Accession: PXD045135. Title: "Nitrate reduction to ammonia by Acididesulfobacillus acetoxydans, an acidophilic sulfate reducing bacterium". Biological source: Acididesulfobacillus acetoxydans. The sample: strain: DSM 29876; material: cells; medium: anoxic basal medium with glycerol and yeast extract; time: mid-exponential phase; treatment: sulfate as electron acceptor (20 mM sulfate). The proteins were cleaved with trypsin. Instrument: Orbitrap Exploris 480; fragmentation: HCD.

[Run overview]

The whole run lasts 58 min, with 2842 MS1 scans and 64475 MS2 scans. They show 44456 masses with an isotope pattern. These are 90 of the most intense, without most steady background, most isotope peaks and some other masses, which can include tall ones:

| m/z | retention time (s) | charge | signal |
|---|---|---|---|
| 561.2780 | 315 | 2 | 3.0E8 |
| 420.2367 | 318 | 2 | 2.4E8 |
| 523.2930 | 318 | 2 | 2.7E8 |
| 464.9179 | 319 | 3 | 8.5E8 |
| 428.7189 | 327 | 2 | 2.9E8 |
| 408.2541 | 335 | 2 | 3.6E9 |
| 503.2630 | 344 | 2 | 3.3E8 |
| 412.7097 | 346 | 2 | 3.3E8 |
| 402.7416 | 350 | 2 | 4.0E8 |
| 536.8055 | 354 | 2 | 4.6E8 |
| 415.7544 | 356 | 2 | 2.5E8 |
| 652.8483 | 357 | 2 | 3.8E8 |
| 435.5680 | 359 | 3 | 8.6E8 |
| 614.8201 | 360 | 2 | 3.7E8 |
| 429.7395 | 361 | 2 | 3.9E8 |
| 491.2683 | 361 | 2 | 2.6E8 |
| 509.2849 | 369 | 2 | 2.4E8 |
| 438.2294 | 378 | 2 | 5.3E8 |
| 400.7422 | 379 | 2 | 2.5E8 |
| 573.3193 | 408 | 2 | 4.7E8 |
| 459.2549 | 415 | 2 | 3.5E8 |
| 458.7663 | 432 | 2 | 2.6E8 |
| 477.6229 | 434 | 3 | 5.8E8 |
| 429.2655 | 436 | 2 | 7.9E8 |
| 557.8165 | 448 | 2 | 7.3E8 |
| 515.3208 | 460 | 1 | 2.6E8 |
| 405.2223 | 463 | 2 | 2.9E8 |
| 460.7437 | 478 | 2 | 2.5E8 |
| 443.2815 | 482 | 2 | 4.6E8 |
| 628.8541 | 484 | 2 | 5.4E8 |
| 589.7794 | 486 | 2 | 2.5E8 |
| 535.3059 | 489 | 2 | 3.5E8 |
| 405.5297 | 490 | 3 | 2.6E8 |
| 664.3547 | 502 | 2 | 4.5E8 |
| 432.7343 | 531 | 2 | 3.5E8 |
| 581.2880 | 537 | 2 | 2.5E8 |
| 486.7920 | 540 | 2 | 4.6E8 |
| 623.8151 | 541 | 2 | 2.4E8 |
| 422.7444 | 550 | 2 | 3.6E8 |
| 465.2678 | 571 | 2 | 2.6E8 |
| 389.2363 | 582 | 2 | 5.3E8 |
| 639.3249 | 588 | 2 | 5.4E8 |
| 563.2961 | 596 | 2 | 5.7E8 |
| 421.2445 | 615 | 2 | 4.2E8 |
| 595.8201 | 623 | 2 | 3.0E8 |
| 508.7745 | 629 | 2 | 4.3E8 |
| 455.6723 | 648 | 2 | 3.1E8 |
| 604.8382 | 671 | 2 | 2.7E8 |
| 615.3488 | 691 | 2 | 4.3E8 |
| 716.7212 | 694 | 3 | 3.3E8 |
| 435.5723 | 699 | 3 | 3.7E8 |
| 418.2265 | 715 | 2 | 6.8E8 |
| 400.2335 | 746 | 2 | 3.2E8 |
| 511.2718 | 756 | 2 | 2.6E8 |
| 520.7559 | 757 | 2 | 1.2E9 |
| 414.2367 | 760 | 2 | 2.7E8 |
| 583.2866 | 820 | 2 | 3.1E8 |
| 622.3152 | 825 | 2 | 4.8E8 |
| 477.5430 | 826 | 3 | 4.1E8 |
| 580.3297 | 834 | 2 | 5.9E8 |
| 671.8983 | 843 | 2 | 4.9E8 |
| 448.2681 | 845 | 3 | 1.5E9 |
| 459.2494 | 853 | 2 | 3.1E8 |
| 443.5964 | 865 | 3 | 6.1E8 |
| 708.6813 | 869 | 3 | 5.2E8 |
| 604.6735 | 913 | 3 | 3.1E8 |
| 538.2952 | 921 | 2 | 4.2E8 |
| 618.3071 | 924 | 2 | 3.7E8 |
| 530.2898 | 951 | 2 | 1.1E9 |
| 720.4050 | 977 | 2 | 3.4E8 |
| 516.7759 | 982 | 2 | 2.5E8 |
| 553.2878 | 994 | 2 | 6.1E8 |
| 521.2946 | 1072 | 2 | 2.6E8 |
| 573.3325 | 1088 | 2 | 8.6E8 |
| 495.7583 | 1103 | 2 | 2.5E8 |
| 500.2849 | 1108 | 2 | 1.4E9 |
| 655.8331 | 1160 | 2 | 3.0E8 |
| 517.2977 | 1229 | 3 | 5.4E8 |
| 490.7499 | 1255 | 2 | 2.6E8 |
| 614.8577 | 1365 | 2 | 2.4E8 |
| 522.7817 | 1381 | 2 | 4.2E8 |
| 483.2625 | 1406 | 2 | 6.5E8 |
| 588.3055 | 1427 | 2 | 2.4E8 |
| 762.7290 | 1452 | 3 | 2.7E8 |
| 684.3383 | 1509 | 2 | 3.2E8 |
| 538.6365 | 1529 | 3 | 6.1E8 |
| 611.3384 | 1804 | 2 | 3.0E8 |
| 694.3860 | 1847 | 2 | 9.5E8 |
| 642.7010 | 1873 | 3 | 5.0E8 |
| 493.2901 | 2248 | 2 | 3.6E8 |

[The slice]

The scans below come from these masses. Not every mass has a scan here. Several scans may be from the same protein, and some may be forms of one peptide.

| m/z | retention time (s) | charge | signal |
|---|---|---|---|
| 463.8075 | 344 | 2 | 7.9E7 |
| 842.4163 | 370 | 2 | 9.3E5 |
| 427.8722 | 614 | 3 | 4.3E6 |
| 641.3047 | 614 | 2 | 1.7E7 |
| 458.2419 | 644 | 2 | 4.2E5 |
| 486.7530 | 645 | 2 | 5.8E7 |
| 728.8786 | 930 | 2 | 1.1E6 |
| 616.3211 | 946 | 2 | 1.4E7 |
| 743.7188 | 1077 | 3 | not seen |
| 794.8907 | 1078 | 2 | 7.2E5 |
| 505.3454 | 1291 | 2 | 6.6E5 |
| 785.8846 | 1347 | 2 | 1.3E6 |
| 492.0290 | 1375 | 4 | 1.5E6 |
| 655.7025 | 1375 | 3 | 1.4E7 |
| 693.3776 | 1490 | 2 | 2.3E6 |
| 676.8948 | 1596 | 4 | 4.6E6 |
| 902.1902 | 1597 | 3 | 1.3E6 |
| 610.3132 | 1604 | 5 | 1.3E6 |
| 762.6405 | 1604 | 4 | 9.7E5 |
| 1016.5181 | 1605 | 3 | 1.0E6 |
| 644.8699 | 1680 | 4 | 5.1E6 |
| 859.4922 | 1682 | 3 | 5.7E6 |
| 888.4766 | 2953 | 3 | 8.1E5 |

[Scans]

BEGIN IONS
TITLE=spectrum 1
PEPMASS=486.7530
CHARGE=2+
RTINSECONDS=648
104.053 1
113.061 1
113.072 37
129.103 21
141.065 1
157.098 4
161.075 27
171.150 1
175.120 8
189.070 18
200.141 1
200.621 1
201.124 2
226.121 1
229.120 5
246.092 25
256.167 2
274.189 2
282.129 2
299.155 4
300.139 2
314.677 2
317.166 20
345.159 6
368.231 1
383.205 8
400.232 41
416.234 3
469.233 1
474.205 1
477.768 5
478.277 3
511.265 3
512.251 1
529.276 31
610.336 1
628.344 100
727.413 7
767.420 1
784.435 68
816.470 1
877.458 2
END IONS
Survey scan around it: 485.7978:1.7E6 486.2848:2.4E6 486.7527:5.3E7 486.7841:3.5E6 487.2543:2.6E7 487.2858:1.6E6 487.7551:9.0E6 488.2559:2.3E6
Peaks accounted for:
* 628.344 = y5
* 784.435 = y7
* 400.232 = y3
* 529.276 = y4
* 161.075 = a2
* 246.092 = b3
* 129.103 = internal GV-CO
* 317.166 = a4
* 189.070 = b2
* 383.205 = y3-NH3
* 175.120 = y1
* 727.413 = y6
* 345.159 = b4
* 229.120 = internal VE
* 157.098 = internal GV
* 511.265 = y4-H2O
* 256.167 = internal GVV
* 201.124 = internal VE-CO
* 314.677 = y5^2
* 104.053 = imm. M
* 610.336 = y5-H2O
* 512.251 = y4-NH3
* 226.121 = internal PQ
Likeliest peptide: GMGVVEPQR, probability 99%

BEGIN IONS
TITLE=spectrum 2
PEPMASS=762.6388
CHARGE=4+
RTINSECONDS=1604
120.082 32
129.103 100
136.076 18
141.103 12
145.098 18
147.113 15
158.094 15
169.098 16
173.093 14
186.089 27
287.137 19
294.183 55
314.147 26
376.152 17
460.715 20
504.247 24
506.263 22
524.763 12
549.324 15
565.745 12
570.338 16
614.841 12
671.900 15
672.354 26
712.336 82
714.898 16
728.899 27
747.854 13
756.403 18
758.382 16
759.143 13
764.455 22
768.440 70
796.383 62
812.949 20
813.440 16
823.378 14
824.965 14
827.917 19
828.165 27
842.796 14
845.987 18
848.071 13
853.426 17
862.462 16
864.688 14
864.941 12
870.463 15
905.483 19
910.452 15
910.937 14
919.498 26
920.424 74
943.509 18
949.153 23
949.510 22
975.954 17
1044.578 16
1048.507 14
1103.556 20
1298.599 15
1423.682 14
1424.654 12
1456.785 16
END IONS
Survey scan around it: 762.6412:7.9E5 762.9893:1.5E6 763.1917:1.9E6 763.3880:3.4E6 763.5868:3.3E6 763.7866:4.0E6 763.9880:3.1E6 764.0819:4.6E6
Peaks accounted for:
* 129.103 = y1-H2O
* 712.336 = y12^2
* 920.424 = y8
* 796.383 = y14^2
* 294.183 = y2
* 120.082 = imm. F
* 186.089 = b3
* 728.899 = b14^2
* 672.354 = b13^2
* 314.147 = b4
* 504.247 = internal PYDK
* 506.263 = y4
* 812.949 = b16^2
* 460.715 = y8^2
* 136.076 = imm. Y
* 376.152 = internal PYD
* 975.954 = y17^2
* 169.098 = internal PA
* 1456.785 = b14
* 758.382 = prec-NH3^4
* 910.452 = y16^2
* 549.324 = b11^2
* 147.113 = y1
* 158.094 = a3
* 870.463 = b9
* 823.378 = y7
* 1048.507 = y9
* 1423.682 = y12
* 747.854 = y13^2
* 141.103 = internal PA-CO
* 524.763 = y9^2
* 614.841 = b12^2
Likeliest peptide: AGGQVTKLDKVMDLPAPYDKPGMEPDFK, probability 99%

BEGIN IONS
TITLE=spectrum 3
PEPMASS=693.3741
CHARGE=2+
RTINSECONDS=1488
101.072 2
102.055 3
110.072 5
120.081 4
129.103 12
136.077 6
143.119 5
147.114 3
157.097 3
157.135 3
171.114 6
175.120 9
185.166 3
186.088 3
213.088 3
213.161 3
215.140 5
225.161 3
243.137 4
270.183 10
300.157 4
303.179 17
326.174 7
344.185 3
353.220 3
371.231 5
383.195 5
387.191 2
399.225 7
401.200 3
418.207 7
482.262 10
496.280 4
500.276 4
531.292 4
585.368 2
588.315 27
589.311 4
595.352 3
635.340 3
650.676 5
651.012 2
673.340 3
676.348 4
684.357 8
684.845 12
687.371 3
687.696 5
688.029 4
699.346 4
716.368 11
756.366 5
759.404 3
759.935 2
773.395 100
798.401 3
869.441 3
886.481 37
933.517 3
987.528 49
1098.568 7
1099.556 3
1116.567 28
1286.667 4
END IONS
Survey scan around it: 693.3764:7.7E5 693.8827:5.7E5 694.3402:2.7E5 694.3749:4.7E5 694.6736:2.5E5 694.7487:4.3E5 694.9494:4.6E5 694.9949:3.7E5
Peaks accounted for:
* 773.395 = y8
* 987.528 = y10
* 886.481 = y9
* 1116.567 = y11
* 588.315 = y6
* 303.179 = y3
* 129.103 = a2
* 716.368 = y7
* 482.262 = b5-H2O
* 270.183 = b3
* 175.120 = y1
* 1098.568 = y11-H2O
* 326.174 = internal IET-H2O
* 418.207 = y4
* 399.225 = b4
* 171.114 = internal GI
* 756.366 = y8-NH3
* 371.231 = a4
* 215.140 = internal TL
* 143.119 = internal GI-CO
* 300.157 = internal GIE
* 500.276 = b5
* 243.137 = internal IE
* 1286.667 = y13
* 531.292 = y5
* 699.346 = y7-NH3
* 1099.556 = y11-NH3
* 595.352 = b6-H2O
* 344.185 = internal IET
* 157.097 = b2
* 186.088 = internal GQ
* 102.055 = imm. E
* 101.072 = imm. Q
Likeliest peptide: VGIETLGQGIDGAR, probability 99%

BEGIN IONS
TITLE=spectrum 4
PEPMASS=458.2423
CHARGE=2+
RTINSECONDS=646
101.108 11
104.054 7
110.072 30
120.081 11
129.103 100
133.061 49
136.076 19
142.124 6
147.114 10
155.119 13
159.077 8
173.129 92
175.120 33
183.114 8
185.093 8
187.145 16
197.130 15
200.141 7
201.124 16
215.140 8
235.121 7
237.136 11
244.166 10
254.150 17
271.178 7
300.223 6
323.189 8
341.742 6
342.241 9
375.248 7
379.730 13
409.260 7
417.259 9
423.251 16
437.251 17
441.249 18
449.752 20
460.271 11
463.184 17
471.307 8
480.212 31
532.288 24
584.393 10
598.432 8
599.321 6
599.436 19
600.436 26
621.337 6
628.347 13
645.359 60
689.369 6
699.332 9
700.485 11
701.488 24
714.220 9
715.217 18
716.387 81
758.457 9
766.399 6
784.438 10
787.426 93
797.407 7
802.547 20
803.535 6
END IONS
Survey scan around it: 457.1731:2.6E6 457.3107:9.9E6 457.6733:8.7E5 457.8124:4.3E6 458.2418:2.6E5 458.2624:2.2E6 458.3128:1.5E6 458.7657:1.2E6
Peaks accounted for:
* 175.120 = y1
* 628.347 = y5
* 784.438 = y7
* 104.054 = imm. M
Likeliest peptide: MGVVEPQR, probability 35%

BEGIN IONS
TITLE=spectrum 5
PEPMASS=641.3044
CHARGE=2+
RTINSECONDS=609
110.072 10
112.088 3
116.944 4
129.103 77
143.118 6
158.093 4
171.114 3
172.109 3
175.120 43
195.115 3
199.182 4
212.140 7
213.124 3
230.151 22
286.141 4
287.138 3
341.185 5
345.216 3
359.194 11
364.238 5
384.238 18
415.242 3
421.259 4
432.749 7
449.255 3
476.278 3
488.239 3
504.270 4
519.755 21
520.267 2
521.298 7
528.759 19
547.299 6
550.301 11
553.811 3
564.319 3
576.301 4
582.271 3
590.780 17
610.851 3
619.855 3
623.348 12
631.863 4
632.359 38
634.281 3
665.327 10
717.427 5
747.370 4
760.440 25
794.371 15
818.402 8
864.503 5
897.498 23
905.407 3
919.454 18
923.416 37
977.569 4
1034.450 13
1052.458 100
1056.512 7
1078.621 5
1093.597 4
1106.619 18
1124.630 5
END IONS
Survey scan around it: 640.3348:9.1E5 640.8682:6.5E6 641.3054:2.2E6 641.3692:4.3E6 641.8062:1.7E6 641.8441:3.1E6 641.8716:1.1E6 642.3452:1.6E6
Peaks accounted for:
* 1052.458 = y8
* 175.120 = y1
* 923.416 = y7
* 230.151 = b2
* 590.780 = y9^2
* 794.371 = y6
* 1034.450 = y8-H2O
* 359.194 = b3
* 550.301 = y4
* 665.327 = y5
* 212.140 = b2-H2O
* 341.185 = b3-H2O
* 421.259 = y3
* 158.093 = y1-NH3
* 213.124 = b2-NH3
* 488.239 = b4
* 905.407 = y7-H2O
* 582.271 = y9-NH3^2
* 112.088 = imm. R-NH3
Likeliest peptide: TKEEEDEFVR, probability 99%
Likely also present: AVGRHPVFIER, charge 2, m/z 640.87; its peaks: b2 171.114, b4 384.238, b5 521.298, y4 564.319, y6 760.440, y7 897.498, b9 977.569, b10 1106.619

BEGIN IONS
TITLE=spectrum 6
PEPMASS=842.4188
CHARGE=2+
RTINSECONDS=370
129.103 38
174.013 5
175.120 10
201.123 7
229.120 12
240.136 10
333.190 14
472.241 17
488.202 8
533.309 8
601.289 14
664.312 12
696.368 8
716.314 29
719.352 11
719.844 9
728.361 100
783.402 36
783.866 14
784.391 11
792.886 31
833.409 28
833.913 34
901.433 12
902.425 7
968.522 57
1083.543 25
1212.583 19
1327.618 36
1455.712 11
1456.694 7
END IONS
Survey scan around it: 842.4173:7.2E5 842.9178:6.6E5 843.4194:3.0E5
Peaks accounted for:
* 728.361 = y13^2
* 968.522 = y9
* 1327.618 = y12
* 783.402 = y7
* 833.913 = prec-NH3^2
* 792.886 = y14^2
* 716.314 = b6
* 833.409 = prec-H2O^2
* 1083.543 = y10
* 1212.583 = y11
* 472.241 = b4
* 783.866 = y14-H2O^2
* 333.190 = y3
* 601.289 = b5
* 664.312 = y12^2
* 901.433 = b8
* 229.120 = b2
* 719.352 = y13-H2O^2
* 1455.712 = y13
* 175.120 = y1
* 719.844 = b13^2
* 533.309 = y5
* 488.202 = internal KDED
* 696.368 = y6
* 201.123 = a2
Likeliest peptide: VEKDEDGKSYTVSAR, probability 99%

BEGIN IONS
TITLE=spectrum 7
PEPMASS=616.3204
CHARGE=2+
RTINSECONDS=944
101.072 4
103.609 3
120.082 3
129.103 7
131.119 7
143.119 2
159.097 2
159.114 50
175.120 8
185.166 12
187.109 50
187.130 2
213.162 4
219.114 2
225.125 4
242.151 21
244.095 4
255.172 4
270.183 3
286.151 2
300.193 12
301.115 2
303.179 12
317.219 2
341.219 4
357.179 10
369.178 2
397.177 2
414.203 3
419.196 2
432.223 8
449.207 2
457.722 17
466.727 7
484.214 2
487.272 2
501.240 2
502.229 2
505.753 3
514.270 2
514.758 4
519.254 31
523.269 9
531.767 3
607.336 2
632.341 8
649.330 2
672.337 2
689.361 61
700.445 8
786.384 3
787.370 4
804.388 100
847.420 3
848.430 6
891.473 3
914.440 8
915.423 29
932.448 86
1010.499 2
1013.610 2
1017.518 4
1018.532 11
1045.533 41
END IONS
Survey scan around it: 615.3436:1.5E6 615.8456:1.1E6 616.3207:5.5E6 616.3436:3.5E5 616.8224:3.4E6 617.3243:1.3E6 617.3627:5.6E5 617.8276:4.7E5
Peaks accounted for:
* 804.388 = y7
* 932.448 = y8
* 689.361 = y6
* 159.114 = a2
* 187.109 = b2
* 1045.533 = y9
* 519.254 = y4
* 915.423 = y8-NH3
* 242.151 = internal IQ
* 457.722 = y8-H2O^2
* 300.193 = b3
* 303.179 = y2
* 185.166 = internal VI-CO
* 357.179 = internal IQD
* 523.269 = y9^2
* 175.120 = y1
* 632.341 = y5
* 914.440 = y8-H2O
* 432.223 = y3
* 466.727 = y8^2
* 341.219 = internal VIQ
* 244.095 = internal QD
* 213.162 = internal VI
* 514.758 = y9-NH3^2
* 101.072 = imm. Q
* 786.384 = y7-H2O
* 414.203 = internal IQDG
* 672.337 = y6-NH3
* 501.240 = y4-H2O
* 301.115 = internal QDG
* 286.151 = y2-NH3
* 502.229 = y4-NH3
Likeliest peptide: SVIQDGLSEQR, probability 99%

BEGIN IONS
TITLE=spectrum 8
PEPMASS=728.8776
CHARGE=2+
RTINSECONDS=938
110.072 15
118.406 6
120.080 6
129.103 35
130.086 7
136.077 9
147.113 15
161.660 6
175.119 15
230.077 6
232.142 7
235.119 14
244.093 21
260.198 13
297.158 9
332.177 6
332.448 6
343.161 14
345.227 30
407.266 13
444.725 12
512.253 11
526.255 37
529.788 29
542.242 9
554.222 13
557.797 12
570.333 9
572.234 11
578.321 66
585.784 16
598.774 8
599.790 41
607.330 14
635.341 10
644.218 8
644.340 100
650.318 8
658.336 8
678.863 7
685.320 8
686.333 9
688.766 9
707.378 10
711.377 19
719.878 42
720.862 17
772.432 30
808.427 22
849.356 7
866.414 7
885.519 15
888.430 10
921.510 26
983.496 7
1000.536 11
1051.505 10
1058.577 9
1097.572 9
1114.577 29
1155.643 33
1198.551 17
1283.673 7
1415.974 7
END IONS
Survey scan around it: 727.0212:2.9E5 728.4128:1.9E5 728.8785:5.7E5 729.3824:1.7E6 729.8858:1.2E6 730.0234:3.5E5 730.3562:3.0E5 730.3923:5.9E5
Peaks accounted for:
* 644.340 = y6
* 719.878 = prec-H2O^2
* 345.227 = y3
* 772.432 = y7
* 1114.577 = y10
* 244.093 = b2
* 175.119 = y1
* 885.519 = y8
* 607.330 = y11^2
* 343.161 = b3
* 554.222 = b5-H2O
* 557.797 = y10^2
* 1000.536 = y9
* 572.234 = b5
* 1097.572 = y10-NH3
* 685.320 = b6
* 232.142 = y2
Likeliest peptide: ENVNDLKPSDIGR, probability 99%
Likely also present: TSNPHITHYFIK, charge 2, m/z 729.38; its peaks: y1 147.113, y2 260.198, y3 407.266, y4 570.333, b8 888.430, y8 1058.577

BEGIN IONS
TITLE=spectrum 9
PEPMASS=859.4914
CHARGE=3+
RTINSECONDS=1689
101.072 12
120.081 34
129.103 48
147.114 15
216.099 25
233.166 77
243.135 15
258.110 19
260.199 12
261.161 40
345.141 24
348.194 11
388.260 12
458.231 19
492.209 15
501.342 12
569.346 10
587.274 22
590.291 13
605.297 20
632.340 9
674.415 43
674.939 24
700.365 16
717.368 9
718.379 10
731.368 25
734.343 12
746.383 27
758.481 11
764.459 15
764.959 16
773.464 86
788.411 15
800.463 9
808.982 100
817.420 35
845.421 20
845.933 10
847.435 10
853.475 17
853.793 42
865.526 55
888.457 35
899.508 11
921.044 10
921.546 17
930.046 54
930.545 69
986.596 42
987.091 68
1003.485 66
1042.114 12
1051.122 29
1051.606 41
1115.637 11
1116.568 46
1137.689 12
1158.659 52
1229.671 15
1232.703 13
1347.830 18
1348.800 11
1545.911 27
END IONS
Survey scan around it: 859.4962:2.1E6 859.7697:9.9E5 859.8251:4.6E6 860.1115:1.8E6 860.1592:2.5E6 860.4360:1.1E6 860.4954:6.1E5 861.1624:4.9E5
Peaks accounted for:
* 808.982 = y15^2
* 773.464 = y14^2
* 233.166 = a2
* 930.545 = y17^2 M+1
* 987.091 = y18^2 M+1
* 865.526 = y16^2
* 930.046 = y17^2
* 1158.659 = y21^2
* 129.103 = y1-H2O
* 674.415 = y12^2
* 986.596 = y18^2
* 261.161 = b2
* 120.081 = imm. F
* 1051.122 = y19^2
* 1545.911 = y14
* 216.099 = internal SQ
* 345.141 = internal SQE
* 605.297 = b5
* 258.110 = internal QE
* 1347.830 = y12
* 853.475 = prec-H2O^3
* 921.546 = y17-NH3^2
* 700.365 = b6-H2O
* 764.959 = y14-NH3^2
* 764.459 = y14-H2O^2
* 492.209 = internal FSQE
* 243.135 = internal EL
* 147.114 = y1
* 1042.114 = y19-H2O^2
* 501.342 = y4
* 260.199 = y2
* 1137.689 = y10
* 101.072 = imm. Q
* 388.260 = y3
* 758.481 = y7
* 348.194 = b3
* 847.435 = b7
* 569.346 = y10^2
* 718.379 = b6
* 921.044 = y17-H2O^2
* 800.463 = y15-NH3^2
Likeliest peptide: IFSQELEIAPTPLHNKGTVLQLK, probability 99%
Likely also present: SEKTM(+15.99)QEKLAGELLDAANNAGGSVK, charge 3, m/z 859.77; its peaks: y7 632.340, y8 746.383, y9 817.420, y10 888.457, y11 1003.485, y12 1116.568

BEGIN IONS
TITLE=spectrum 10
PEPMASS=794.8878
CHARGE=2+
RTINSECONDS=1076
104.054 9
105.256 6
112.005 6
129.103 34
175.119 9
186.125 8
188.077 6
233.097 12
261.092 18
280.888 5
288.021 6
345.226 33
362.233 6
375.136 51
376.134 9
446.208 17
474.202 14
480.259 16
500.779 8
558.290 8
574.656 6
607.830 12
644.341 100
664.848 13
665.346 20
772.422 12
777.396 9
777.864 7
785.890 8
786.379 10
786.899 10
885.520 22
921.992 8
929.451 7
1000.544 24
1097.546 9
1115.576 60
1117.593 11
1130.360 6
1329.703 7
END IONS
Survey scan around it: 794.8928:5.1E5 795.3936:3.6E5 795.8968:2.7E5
Compared with scan 8, this peptide measures about 132.02 Da heavier. Shared peaks include scan 8's y1, y3, y6, y8 and y9.
Peaks accounted for:
* 644.341 = y6
* 1115.576 = y10
* 375.136 = b3
* 345.226 = y3
* 1000.544 = y9
* 885.520 = y8
* 665.346 = y12^2 M+1
* 261.092 = b2
* 446.208 = a4
* 474.202 = b4
* 664.848 = y12^2
* 233.097 = a2
* 607.830 = y11^2
* 786.379 = prec-NH3^2
* 104.054 = imm. M
* 175.119 = y1
* 500.779 = y9^2
* 558.290 = y10^2
* 785.890 = prec-H2O^2
Likeliest peptide: MENVN(+0.98)DLKPSDIGR, probability 99%

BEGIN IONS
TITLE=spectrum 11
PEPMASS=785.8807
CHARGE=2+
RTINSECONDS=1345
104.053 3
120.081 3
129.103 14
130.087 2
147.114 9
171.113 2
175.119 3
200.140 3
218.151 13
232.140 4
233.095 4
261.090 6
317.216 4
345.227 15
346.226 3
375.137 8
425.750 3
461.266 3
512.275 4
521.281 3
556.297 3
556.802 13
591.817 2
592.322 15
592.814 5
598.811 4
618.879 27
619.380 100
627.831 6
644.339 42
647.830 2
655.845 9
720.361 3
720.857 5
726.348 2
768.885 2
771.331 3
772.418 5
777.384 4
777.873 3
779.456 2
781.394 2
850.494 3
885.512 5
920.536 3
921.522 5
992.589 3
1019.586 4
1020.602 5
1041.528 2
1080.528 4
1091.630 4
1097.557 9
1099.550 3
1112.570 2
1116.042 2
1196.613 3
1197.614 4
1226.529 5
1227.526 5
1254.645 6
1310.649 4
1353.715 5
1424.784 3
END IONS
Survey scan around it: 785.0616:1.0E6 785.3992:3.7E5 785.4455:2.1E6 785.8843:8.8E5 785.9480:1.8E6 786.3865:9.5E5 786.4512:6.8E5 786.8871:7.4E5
Relative to scan 10, this peptide measures about 18.01 Da lighter. Recurring here: that scan's b2, b3, y1, y3, y6 and y8. Shifted by that mass, divided by the ion's charge: that scan's y10 to 1097.557, y11^2 to 598.811, y12^2 to 655.845.
Peaks accounted for:
* 644.339 = y6
* 345.227 = y3
* 1097.557 = y10
* 655.845 = y12^2
* 375.137 = b3
* 261.090 = b2
* 772.418 = y7
* 885.512 = y8
* 1227.526 = b11 M+1
* 1226.529 = b11
* 233.095 = a2
* 1310.649 = y12
* 1080.528 = y10-NH3
* 232.140 = y2
* 598.811 = y11^2
* 1197.614 = y11 M+1
* 104.053 = imm. M
* 1196.613 = y11
* 175.119 = y1
* 720.361 = y13^2
Likeliest peptide: MENVN(-17.03)DLKPSDIGR, probability 75%

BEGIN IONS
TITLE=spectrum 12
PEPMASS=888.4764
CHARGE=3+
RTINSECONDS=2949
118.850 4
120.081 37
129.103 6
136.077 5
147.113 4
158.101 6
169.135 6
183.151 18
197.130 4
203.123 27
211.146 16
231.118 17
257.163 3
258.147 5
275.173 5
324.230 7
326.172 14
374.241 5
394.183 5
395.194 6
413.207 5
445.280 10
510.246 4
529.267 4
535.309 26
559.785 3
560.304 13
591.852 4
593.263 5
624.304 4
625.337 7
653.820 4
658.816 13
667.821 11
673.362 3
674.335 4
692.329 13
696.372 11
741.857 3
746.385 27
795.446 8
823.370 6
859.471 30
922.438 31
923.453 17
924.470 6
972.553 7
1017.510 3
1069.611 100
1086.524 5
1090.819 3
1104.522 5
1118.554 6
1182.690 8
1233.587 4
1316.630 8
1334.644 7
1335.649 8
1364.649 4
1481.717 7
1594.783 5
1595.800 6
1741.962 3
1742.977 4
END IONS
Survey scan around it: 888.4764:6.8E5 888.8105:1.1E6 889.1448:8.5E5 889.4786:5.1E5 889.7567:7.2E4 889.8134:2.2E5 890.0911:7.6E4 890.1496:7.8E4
Peaks accounted for:
* 1069.611 = y9
* 120.081 = imm. F
* 922.438 = b8
* 859.471 = y7
* 746.385 = y6
* 203.123 = a2
* 535.309 = y9^2
* 183.151 = internal LP-CO
* 231.118 = b2
* 211.146 = internal LP
* 326.172 = internal PVE
* 560.304 = y5
* 658.816 = b12-H2O^2
* 667.821 = b12^2
* 696.372 = internal PILWDA
* 445.280 = y4
* 1182.690 = y10
* 1316.630 = b12-H2O
* 1335.649 = b12 M+1
* 1334.644 = b12
* 972.553 = y8
* 625.337 = internal PILWD
* 1481.717 = b13
* 324.230 = internal LPI
* 169.135 = internal VP-CO
* 129.103 = y1-H2O
* 1595.800 = b14 M+1
* 823.370 = b7
* 1118.554 = b10
* 413.207 = internal PVES
* 136.077 = imm. Y
* 275.173 = y2
* 1594.783 = b14
* 394.183 = b3
* 258.147 = y2-NH3
* 374.241 = y3
* 510.246 = b9^2
* 197.130 = internal VP
* 624.304 = b11^2
* 1742.977 = y15 M+1
* 147.113 = y1
* 591.852 = y10^2
* 257.163 = y2-H2O
* 559.785 = b10^2
* 1741.962 = y15
* 673.362 = internal PVESFL
Likeliest peptide: MVYGEDKVPVESFLPILWDAVQK, probability 90%

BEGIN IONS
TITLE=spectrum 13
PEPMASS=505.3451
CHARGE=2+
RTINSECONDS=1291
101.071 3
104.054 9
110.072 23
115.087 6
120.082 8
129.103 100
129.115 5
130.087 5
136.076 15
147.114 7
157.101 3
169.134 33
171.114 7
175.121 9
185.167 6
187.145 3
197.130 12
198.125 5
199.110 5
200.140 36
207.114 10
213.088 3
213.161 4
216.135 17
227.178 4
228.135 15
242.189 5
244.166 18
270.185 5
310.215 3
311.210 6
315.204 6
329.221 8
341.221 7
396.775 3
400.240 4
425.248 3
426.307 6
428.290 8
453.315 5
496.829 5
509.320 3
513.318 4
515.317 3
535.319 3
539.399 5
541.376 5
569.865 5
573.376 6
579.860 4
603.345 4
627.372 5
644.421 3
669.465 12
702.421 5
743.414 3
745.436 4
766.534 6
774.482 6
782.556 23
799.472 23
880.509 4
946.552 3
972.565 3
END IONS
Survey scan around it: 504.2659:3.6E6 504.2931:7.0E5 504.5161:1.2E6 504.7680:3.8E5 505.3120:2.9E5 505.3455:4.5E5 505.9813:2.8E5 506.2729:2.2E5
Peaks accounted for:
* 129.103 = y1-H2O
* 200.140 = a2
* 782.556 = y7
* 244.166 = y2
* 228.135 = b2
* 669.465 = y6
* 428.290 = y4
* 147.114 = y1
* 341.221 = b3
* 766.534 = b7
* 315.204 = y3
* 426.307 = internal KIIA
* 541.376 = y5
* 496.829 = prec-NH3^2
* 130.087 = y1-NH3
Likeliest peptide: NILKIIAPK, probability 99%

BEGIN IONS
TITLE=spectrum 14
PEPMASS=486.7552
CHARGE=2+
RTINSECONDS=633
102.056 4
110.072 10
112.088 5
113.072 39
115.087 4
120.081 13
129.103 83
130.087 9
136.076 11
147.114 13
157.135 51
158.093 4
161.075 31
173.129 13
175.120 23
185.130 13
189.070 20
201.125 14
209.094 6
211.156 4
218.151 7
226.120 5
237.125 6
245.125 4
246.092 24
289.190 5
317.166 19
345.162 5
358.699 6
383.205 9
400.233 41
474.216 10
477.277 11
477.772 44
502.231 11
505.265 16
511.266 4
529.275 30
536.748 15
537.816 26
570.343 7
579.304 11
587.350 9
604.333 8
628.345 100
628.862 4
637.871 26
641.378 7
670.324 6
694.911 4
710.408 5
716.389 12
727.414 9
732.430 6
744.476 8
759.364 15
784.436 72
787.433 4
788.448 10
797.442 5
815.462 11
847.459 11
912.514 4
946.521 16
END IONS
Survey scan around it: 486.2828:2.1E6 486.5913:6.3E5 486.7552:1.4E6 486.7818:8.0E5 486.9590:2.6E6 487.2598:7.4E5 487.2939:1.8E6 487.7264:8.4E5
Same precursor as scan 1 and at about the same time. Recurring here: that scan's b3, b4, y1, y3, y4, y5, y6 and y7.
Peaks accounted for:
* 628.345 = y5
* 784.436 = y7
* 400.233 = y3
* 161.075 = a2
* 529.275 = y4
* 246.092 = b3
* 175.120 = y1
* 189.070 = b2
* 317.166 = a4
* 727.414 = y6
* 383.205 = y3-NH3
* 670.324 = b7
* 112.088 = imm. R-NH3
* 345.162 = b4
* 158.093 = y1-NH3
* 511.266 = y4-H2O
* 102.056 = imm. E
Likeliest peptide: GMGVVEPQR, probability 99%
Likely also present: ALTVKVDKVSEAAK, charge 3, m/z 486.96; its peaks: y1 147.114, b2 185.130, y2 218.151, y3 289.190, y5 505.265, y6 604.333, y7 732.430, y8 847.459, y9 946.521

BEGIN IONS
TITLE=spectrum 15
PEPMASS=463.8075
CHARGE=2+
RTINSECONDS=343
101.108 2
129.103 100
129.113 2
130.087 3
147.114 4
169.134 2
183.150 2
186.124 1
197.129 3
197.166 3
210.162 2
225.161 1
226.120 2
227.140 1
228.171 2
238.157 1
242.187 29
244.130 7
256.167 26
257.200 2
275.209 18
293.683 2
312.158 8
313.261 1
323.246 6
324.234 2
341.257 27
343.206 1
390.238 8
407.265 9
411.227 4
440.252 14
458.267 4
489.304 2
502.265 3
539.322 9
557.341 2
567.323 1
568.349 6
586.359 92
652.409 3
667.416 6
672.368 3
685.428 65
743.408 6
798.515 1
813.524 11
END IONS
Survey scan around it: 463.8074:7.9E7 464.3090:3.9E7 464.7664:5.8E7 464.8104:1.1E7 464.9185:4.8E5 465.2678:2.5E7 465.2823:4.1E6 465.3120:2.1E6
Peaks accounted for:
* 129.103 = y1-H2O
* 586.359 = y5
* 685.428 = y6
* 242.187 = b2
* 341.257 = b3
* 275.209 = y2
* 440.252 = internal PVDK
* 813.524 = y7
* 407.265 = y7^2
* 312.158 = internal PVD
* 390.238 = y3
* 244.130 = internal DK
* 667.416 = y6-H2O
* 568.349 = y5-H2O
* 323.246 = b3-H2O
* 147.114 = y1
* 411.227 = internal VPVD
* 652.409 = b6
* 197.129 = internal VP
* 130.087 = y1-NH3
* 293.683 = y5^2
* 169.134 = internal VP-CO
* 489.304 = y4
* 228.171 = internal KV
* 324.234 = b3-NH3
* 257.200 = y2-H2O
* 101.108 = imm. K
* 225.161 = b2-NH3
* 313.261 = a3
Likeliest peptide: IKVPVDKK, probability 99%

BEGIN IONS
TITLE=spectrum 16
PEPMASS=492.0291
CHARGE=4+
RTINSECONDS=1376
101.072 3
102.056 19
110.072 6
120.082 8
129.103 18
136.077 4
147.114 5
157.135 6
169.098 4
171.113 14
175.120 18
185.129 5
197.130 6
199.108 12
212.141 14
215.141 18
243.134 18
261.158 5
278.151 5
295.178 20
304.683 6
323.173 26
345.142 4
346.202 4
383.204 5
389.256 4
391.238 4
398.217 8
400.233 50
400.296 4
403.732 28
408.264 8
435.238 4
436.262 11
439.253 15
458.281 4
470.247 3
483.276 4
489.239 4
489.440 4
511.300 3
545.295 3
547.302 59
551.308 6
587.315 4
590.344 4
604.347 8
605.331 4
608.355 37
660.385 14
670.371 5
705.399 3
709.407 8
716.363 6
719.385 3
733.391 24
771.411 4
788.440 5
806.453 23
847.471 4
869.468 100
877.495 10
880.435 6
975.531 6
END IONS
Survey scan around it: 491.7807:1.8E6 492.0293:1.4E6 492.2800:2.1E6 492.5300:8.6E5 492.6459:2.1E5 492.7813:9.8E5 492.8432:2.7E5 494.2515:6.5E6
Peaks accounted for:
* 608.355 = y5
* 403.732 = y7^2
* 733.391 = b6
* 806.453 = y7
* 102.056 = imm. E
* 129.103 = y1-H2O
* 439.253 = y8^2
* 877.495 = y8
* 604.347 = b5
* 398.217 = y3
* 709.407 = y6
* 120.082 = imm. F
* 975.531 = b8
* 551.308 = y10-H2O^2
* 716.363 = b6-NH3
* 304.683 = y5^2
* 110.072 = imm. H
* 147.114 = y1
* 261.158 = y2
* 788.440 = y7-H2O
* 670.371 = b12-H2O^2
* 389.256 = b3
* 458.281 = b4-H2O
* 587.315 = b5-NH3
* 345.142 = internal SQE
* 346.202 = y6-H2O^2
* 101.072 = imm. Q
* 511.300 = y4
* 705.399 = a6
* 719.385 = b13-NH3^2
Likeliest peptide: KIFSQELEIAPTPLHNK, probability 99%

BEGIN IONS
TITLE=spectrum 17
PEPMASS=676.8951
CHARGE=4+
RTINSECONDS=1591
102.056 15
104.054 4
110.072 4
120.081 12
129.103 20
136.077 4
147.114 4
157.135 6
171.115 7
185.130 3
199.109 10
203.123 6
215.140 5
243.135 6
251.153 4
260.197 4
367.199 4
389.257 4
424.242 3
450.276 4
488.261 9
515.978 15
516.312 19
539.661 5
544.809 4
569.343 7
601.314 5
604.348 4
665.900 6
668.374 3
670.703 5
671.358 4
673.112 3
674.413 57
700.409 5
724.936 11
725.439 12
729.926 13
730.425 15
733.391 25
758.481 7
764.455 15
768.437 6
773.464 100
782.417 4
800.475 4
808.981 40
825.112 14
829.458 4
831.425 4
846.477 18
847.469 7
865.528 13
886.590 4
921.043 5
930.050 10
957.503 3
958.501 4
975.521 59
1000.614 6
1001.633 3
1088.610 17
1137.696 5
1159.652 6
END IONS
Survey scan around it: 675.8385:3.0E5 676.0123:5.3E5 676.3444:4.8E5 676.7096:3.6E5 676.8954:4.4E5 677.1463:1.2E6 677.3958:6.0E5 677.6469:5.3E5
Relative to scan 9, the neutral mass is about 128.10 Da heavier. Recurring here: scan 9's y2, y7, y10^2, y12^2, y14^2, y15^2, y16^2 and y17^2. Moved by the same mass: scan 9's b2 to 389.257 (b3 here), b5 to 733.391 (b6 here), b6 to 846.477 (b7 here), b7 to 975.521 (b8 here).
Peaks accounted for:
* 773.464 = y14^2
* 975.521 = b8
* 674.413 = y12^2
* 808.981 = y15^2
* 733.391 = b6
* 129.103 = y1-H2O
* 516.312 = y14^3 M+1
* 846.477 = b7
* 1088.610 = b9
* 515.978 = y14^3
* 764.455 = y14-H2O^2
* 102.056 = imm. E
* 865.528 = y16^2
* 725.439 = y13^2 M+1
* 120.081 = imm. F
* 724.936 = y13^2
* 199.109 = internal PT
* 930.050 = y17^2
* 488.261 = b8^2
* 171.115 = internal PT-CO
* 758.481 = y7
* 569.343 = y10^2
* 665.900 = y12-NH3^2
* 243.135 = internal EL
* 1000.614 = y9
* 157.135 = internal IA-CO
* 1159.652 = b10
* 921.043 = y17-H2O^2
* 215.140 = internal EL-CO
* 539.661 = y15^3
* 389.257 = b3
* 147.114 = y1
* 110.072 = imm. H
* 958.501 = b8-NH3
* 800.475 = y15-NH3^2
* 544.809 = b9^2
* 367.199 = b6^2
* 829.458 = b7-NH3
* 260.197 = y2
* 604.348 = b5
* 251.153 = internal LH
* 185.130 = internal IA
* 957.503 = b8-H2O
Likeliest peptide: KIFSQELEIAPTPLHNKGTVLQLK, probability 99%

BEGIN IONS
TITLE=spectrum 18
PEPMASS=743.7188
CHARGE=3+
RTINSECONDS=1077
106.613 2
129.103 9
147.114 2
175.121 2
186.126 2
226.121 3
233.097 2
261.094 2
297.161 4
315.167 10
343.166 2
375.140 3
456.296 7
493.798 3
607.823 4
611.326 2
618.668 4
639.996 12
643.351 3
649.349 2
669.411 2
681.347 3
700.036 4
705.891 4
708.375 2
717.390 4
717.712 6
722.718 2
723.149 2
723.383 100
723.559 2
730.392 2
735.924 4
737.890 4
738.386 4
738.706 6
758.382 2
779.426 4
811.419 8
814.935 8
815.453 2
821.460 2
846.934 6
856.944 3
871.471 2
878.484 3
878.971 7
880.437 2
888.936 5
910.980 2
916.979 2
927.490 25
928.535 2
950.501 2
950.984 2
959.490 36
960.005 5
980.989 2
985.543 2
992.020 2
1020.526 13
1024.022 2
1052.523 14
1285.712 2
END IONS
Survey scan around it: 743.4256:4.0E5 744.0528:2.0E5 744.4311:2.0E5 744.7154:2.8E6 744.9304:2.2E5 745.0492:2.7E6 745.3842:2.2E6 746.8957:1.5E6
Relative to scan 10, the neutral mass is about 640.37 Da heavier. Shared peaks include scan 10's b2 and b3. Moved by the same mass, divided by the ion's charge: scan 10's y10^2 to 878.484 (y17^2 here).
Peaks accounted for:
* 129.103 = y1-H2O
* 375.140 = b3
* 878.484 = y17^2
* 643.351 = y13^2
* 493.798 = y10^2
* 821.460 = y16^2
* 147.114 = y1
* 1285.712 = y13
* 233.097 = a2
* 261.094 = b2
Likeliest peptide: MENVNDLKPSDIGRAGGQVTK, probability 90%

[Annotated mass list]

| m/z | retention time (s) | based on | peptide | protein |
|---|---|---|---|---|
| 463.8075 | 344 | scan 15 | IKVPVDKK | 4Fe-4S ferredoxin-type, iron-sulphur binding domain protein (A0A8S0XC87) |
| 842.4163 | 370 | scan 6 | VEKDEDGKSYTVSAR | Flagellar protein YcgR (A0A8S0X712) |
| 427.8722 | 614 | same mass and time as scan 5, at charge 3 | TKEEEDEFVR | 4Fe-4S ferredoxin-type, iron-sulphur binding domain protein (A0A8S0XC87) |
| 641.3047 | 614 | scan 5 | TKEEEDEFVR | 4Fe-4S ferredoxin-type, iron-sulphur binding domain protein (A0A8S0XC87) |
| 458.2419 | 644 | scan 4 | MGVVEPQR (only a guess) | 4Fe-4S ferredoxin-type, iron-sulphur binding domain protein (A0A8S0XC87), if the peptide is right |
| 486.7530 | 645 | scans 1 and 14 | GMGVVEPQR | 4Fe-4S ferredoxin-type, iron-sulphur binding domain protein (A0A8S0XC87) |
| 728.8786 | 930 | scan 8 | ENVNDLKPSDIGR | 4Fe-4S ferredoxin-type, iron-sulphur binding domain protein (A0A8S0XC87) |
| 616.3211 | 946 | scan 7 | SVIQDGLSEQR | Flagellar protein YcgR (A0A8S0X712) |
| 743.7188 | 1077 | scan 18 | MENVNDLKPSDIGRAGGQVTK | 4Fe-4S ferredoxin-type, iron-sulphur binding domain protein (A0A8S0XC87) |
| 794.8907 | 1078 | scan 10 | MENVN(+0.98)DLKPSDIGR | 4Fe-4S ferredoxin-type, iron-sulphur binding domain protein (A0A8S0XC87) |
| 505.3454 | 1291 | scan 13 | NILKIIAPK | 4Fe-4S ferredoxin-type, iron-sulphur binding domain protein (A0A8S0XC87) |
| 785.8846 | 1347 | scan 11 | MENVN(-17.03)DLKPSDIGR (uncertain) | 4Fe-4S ferredoxin-type, iron-sulphur binding domain protein (A0A8S0XC87), if the peptide is right |
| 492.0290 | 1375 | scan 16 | KIFSQELEIAPTPLHNK | 4Fe-4S ferredoxin-type, iron-sulphur binding domain protein (A0A8S0XC87) |
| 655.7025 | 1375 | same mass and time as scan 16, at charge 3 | KIFSQELEIAPTPLHNK | 4Fe-4S ferredoxin-type, iron-sulphur binding domain protein (A0A8S0XC87) |
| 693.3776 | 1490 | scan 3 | VGIETLGQGIDGAR | dinG |
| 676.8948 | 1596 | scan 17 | KIFSQELEIAPTPLHNKGTVLQLK | 4Fe-4S ferredoxin-type, iron-sulphur binding domain protein (A0A8S0XC87) |
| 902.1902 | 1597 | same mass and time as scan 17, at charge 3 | KIFSQELEIAPTPLHNKGTVLQLK | 4Fe-4S ferredoxin-type, iron-sulphur binding domain protein (A0A8S0XC87) |
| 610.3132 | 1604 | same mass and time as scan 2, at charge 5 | AGGQVTKLDKVMDLPAPYDKPGMEPDFK | 4Fe-4S ferredoxin-type, iron-sulphur binding domain protein (A0A8S0XC87) |
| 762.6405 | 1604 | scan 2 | AGGQVTKLDKVMDLPAPYDKPGMEPDFK | 4Fe-4S ferredoxin-type, iron-sulphur binding domain protein (A0A8S0XC87) |
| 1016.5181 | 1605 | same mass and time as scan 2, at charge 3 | AGGQVTKLDKVMDLPAPYDKPGMEPDFK | 4Fe-4S ferredoxin-type, iron-sulphur binding domain protein (A0A8S0XC87) |
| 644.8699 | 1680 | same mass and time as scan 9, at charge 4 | IFSQELEIAPTPLHNKGTVLQLK | 4Fe-4S ferredoxin-type, iron-sulphur binding domain protein (A0A8S0XC87) |
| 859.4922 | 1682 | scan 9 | IFSQELEIAPTPLHNKGTVLQLK | 4Fe-4S ferredoxin-type, iron-sulphur binding domain protein (A0A8S0XC87) |
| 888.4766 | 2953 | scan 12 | MVYGEDKVPVESFLPILWDAVQK | 4Fe-4S ferredoxin-type, iron-sulphur binding domain protein (A0A8S0XC87) |

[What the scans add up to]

- Scans 1, 2, 5, 8, 9, 10, 12, 13, 14, 15, 16, 17 and 18: 12 peptides of 4Fe-4S ferredoxin-type, iron-sulphur binding domain protein (DEACI_2849, A0A8S0XC87). These scans cover residues 1-42, 70-79, 203-226, 257-264, 359-381 and 406-423 of its 535 residues. Scans 4 and 11 may belong here too.
- Scans 6 and 7: 2 peptides of Flagellar protein YcgR (DEACI_0252, A0A8S0X712). These scans cover residues 115-125 and 171-185 of its 214 residues.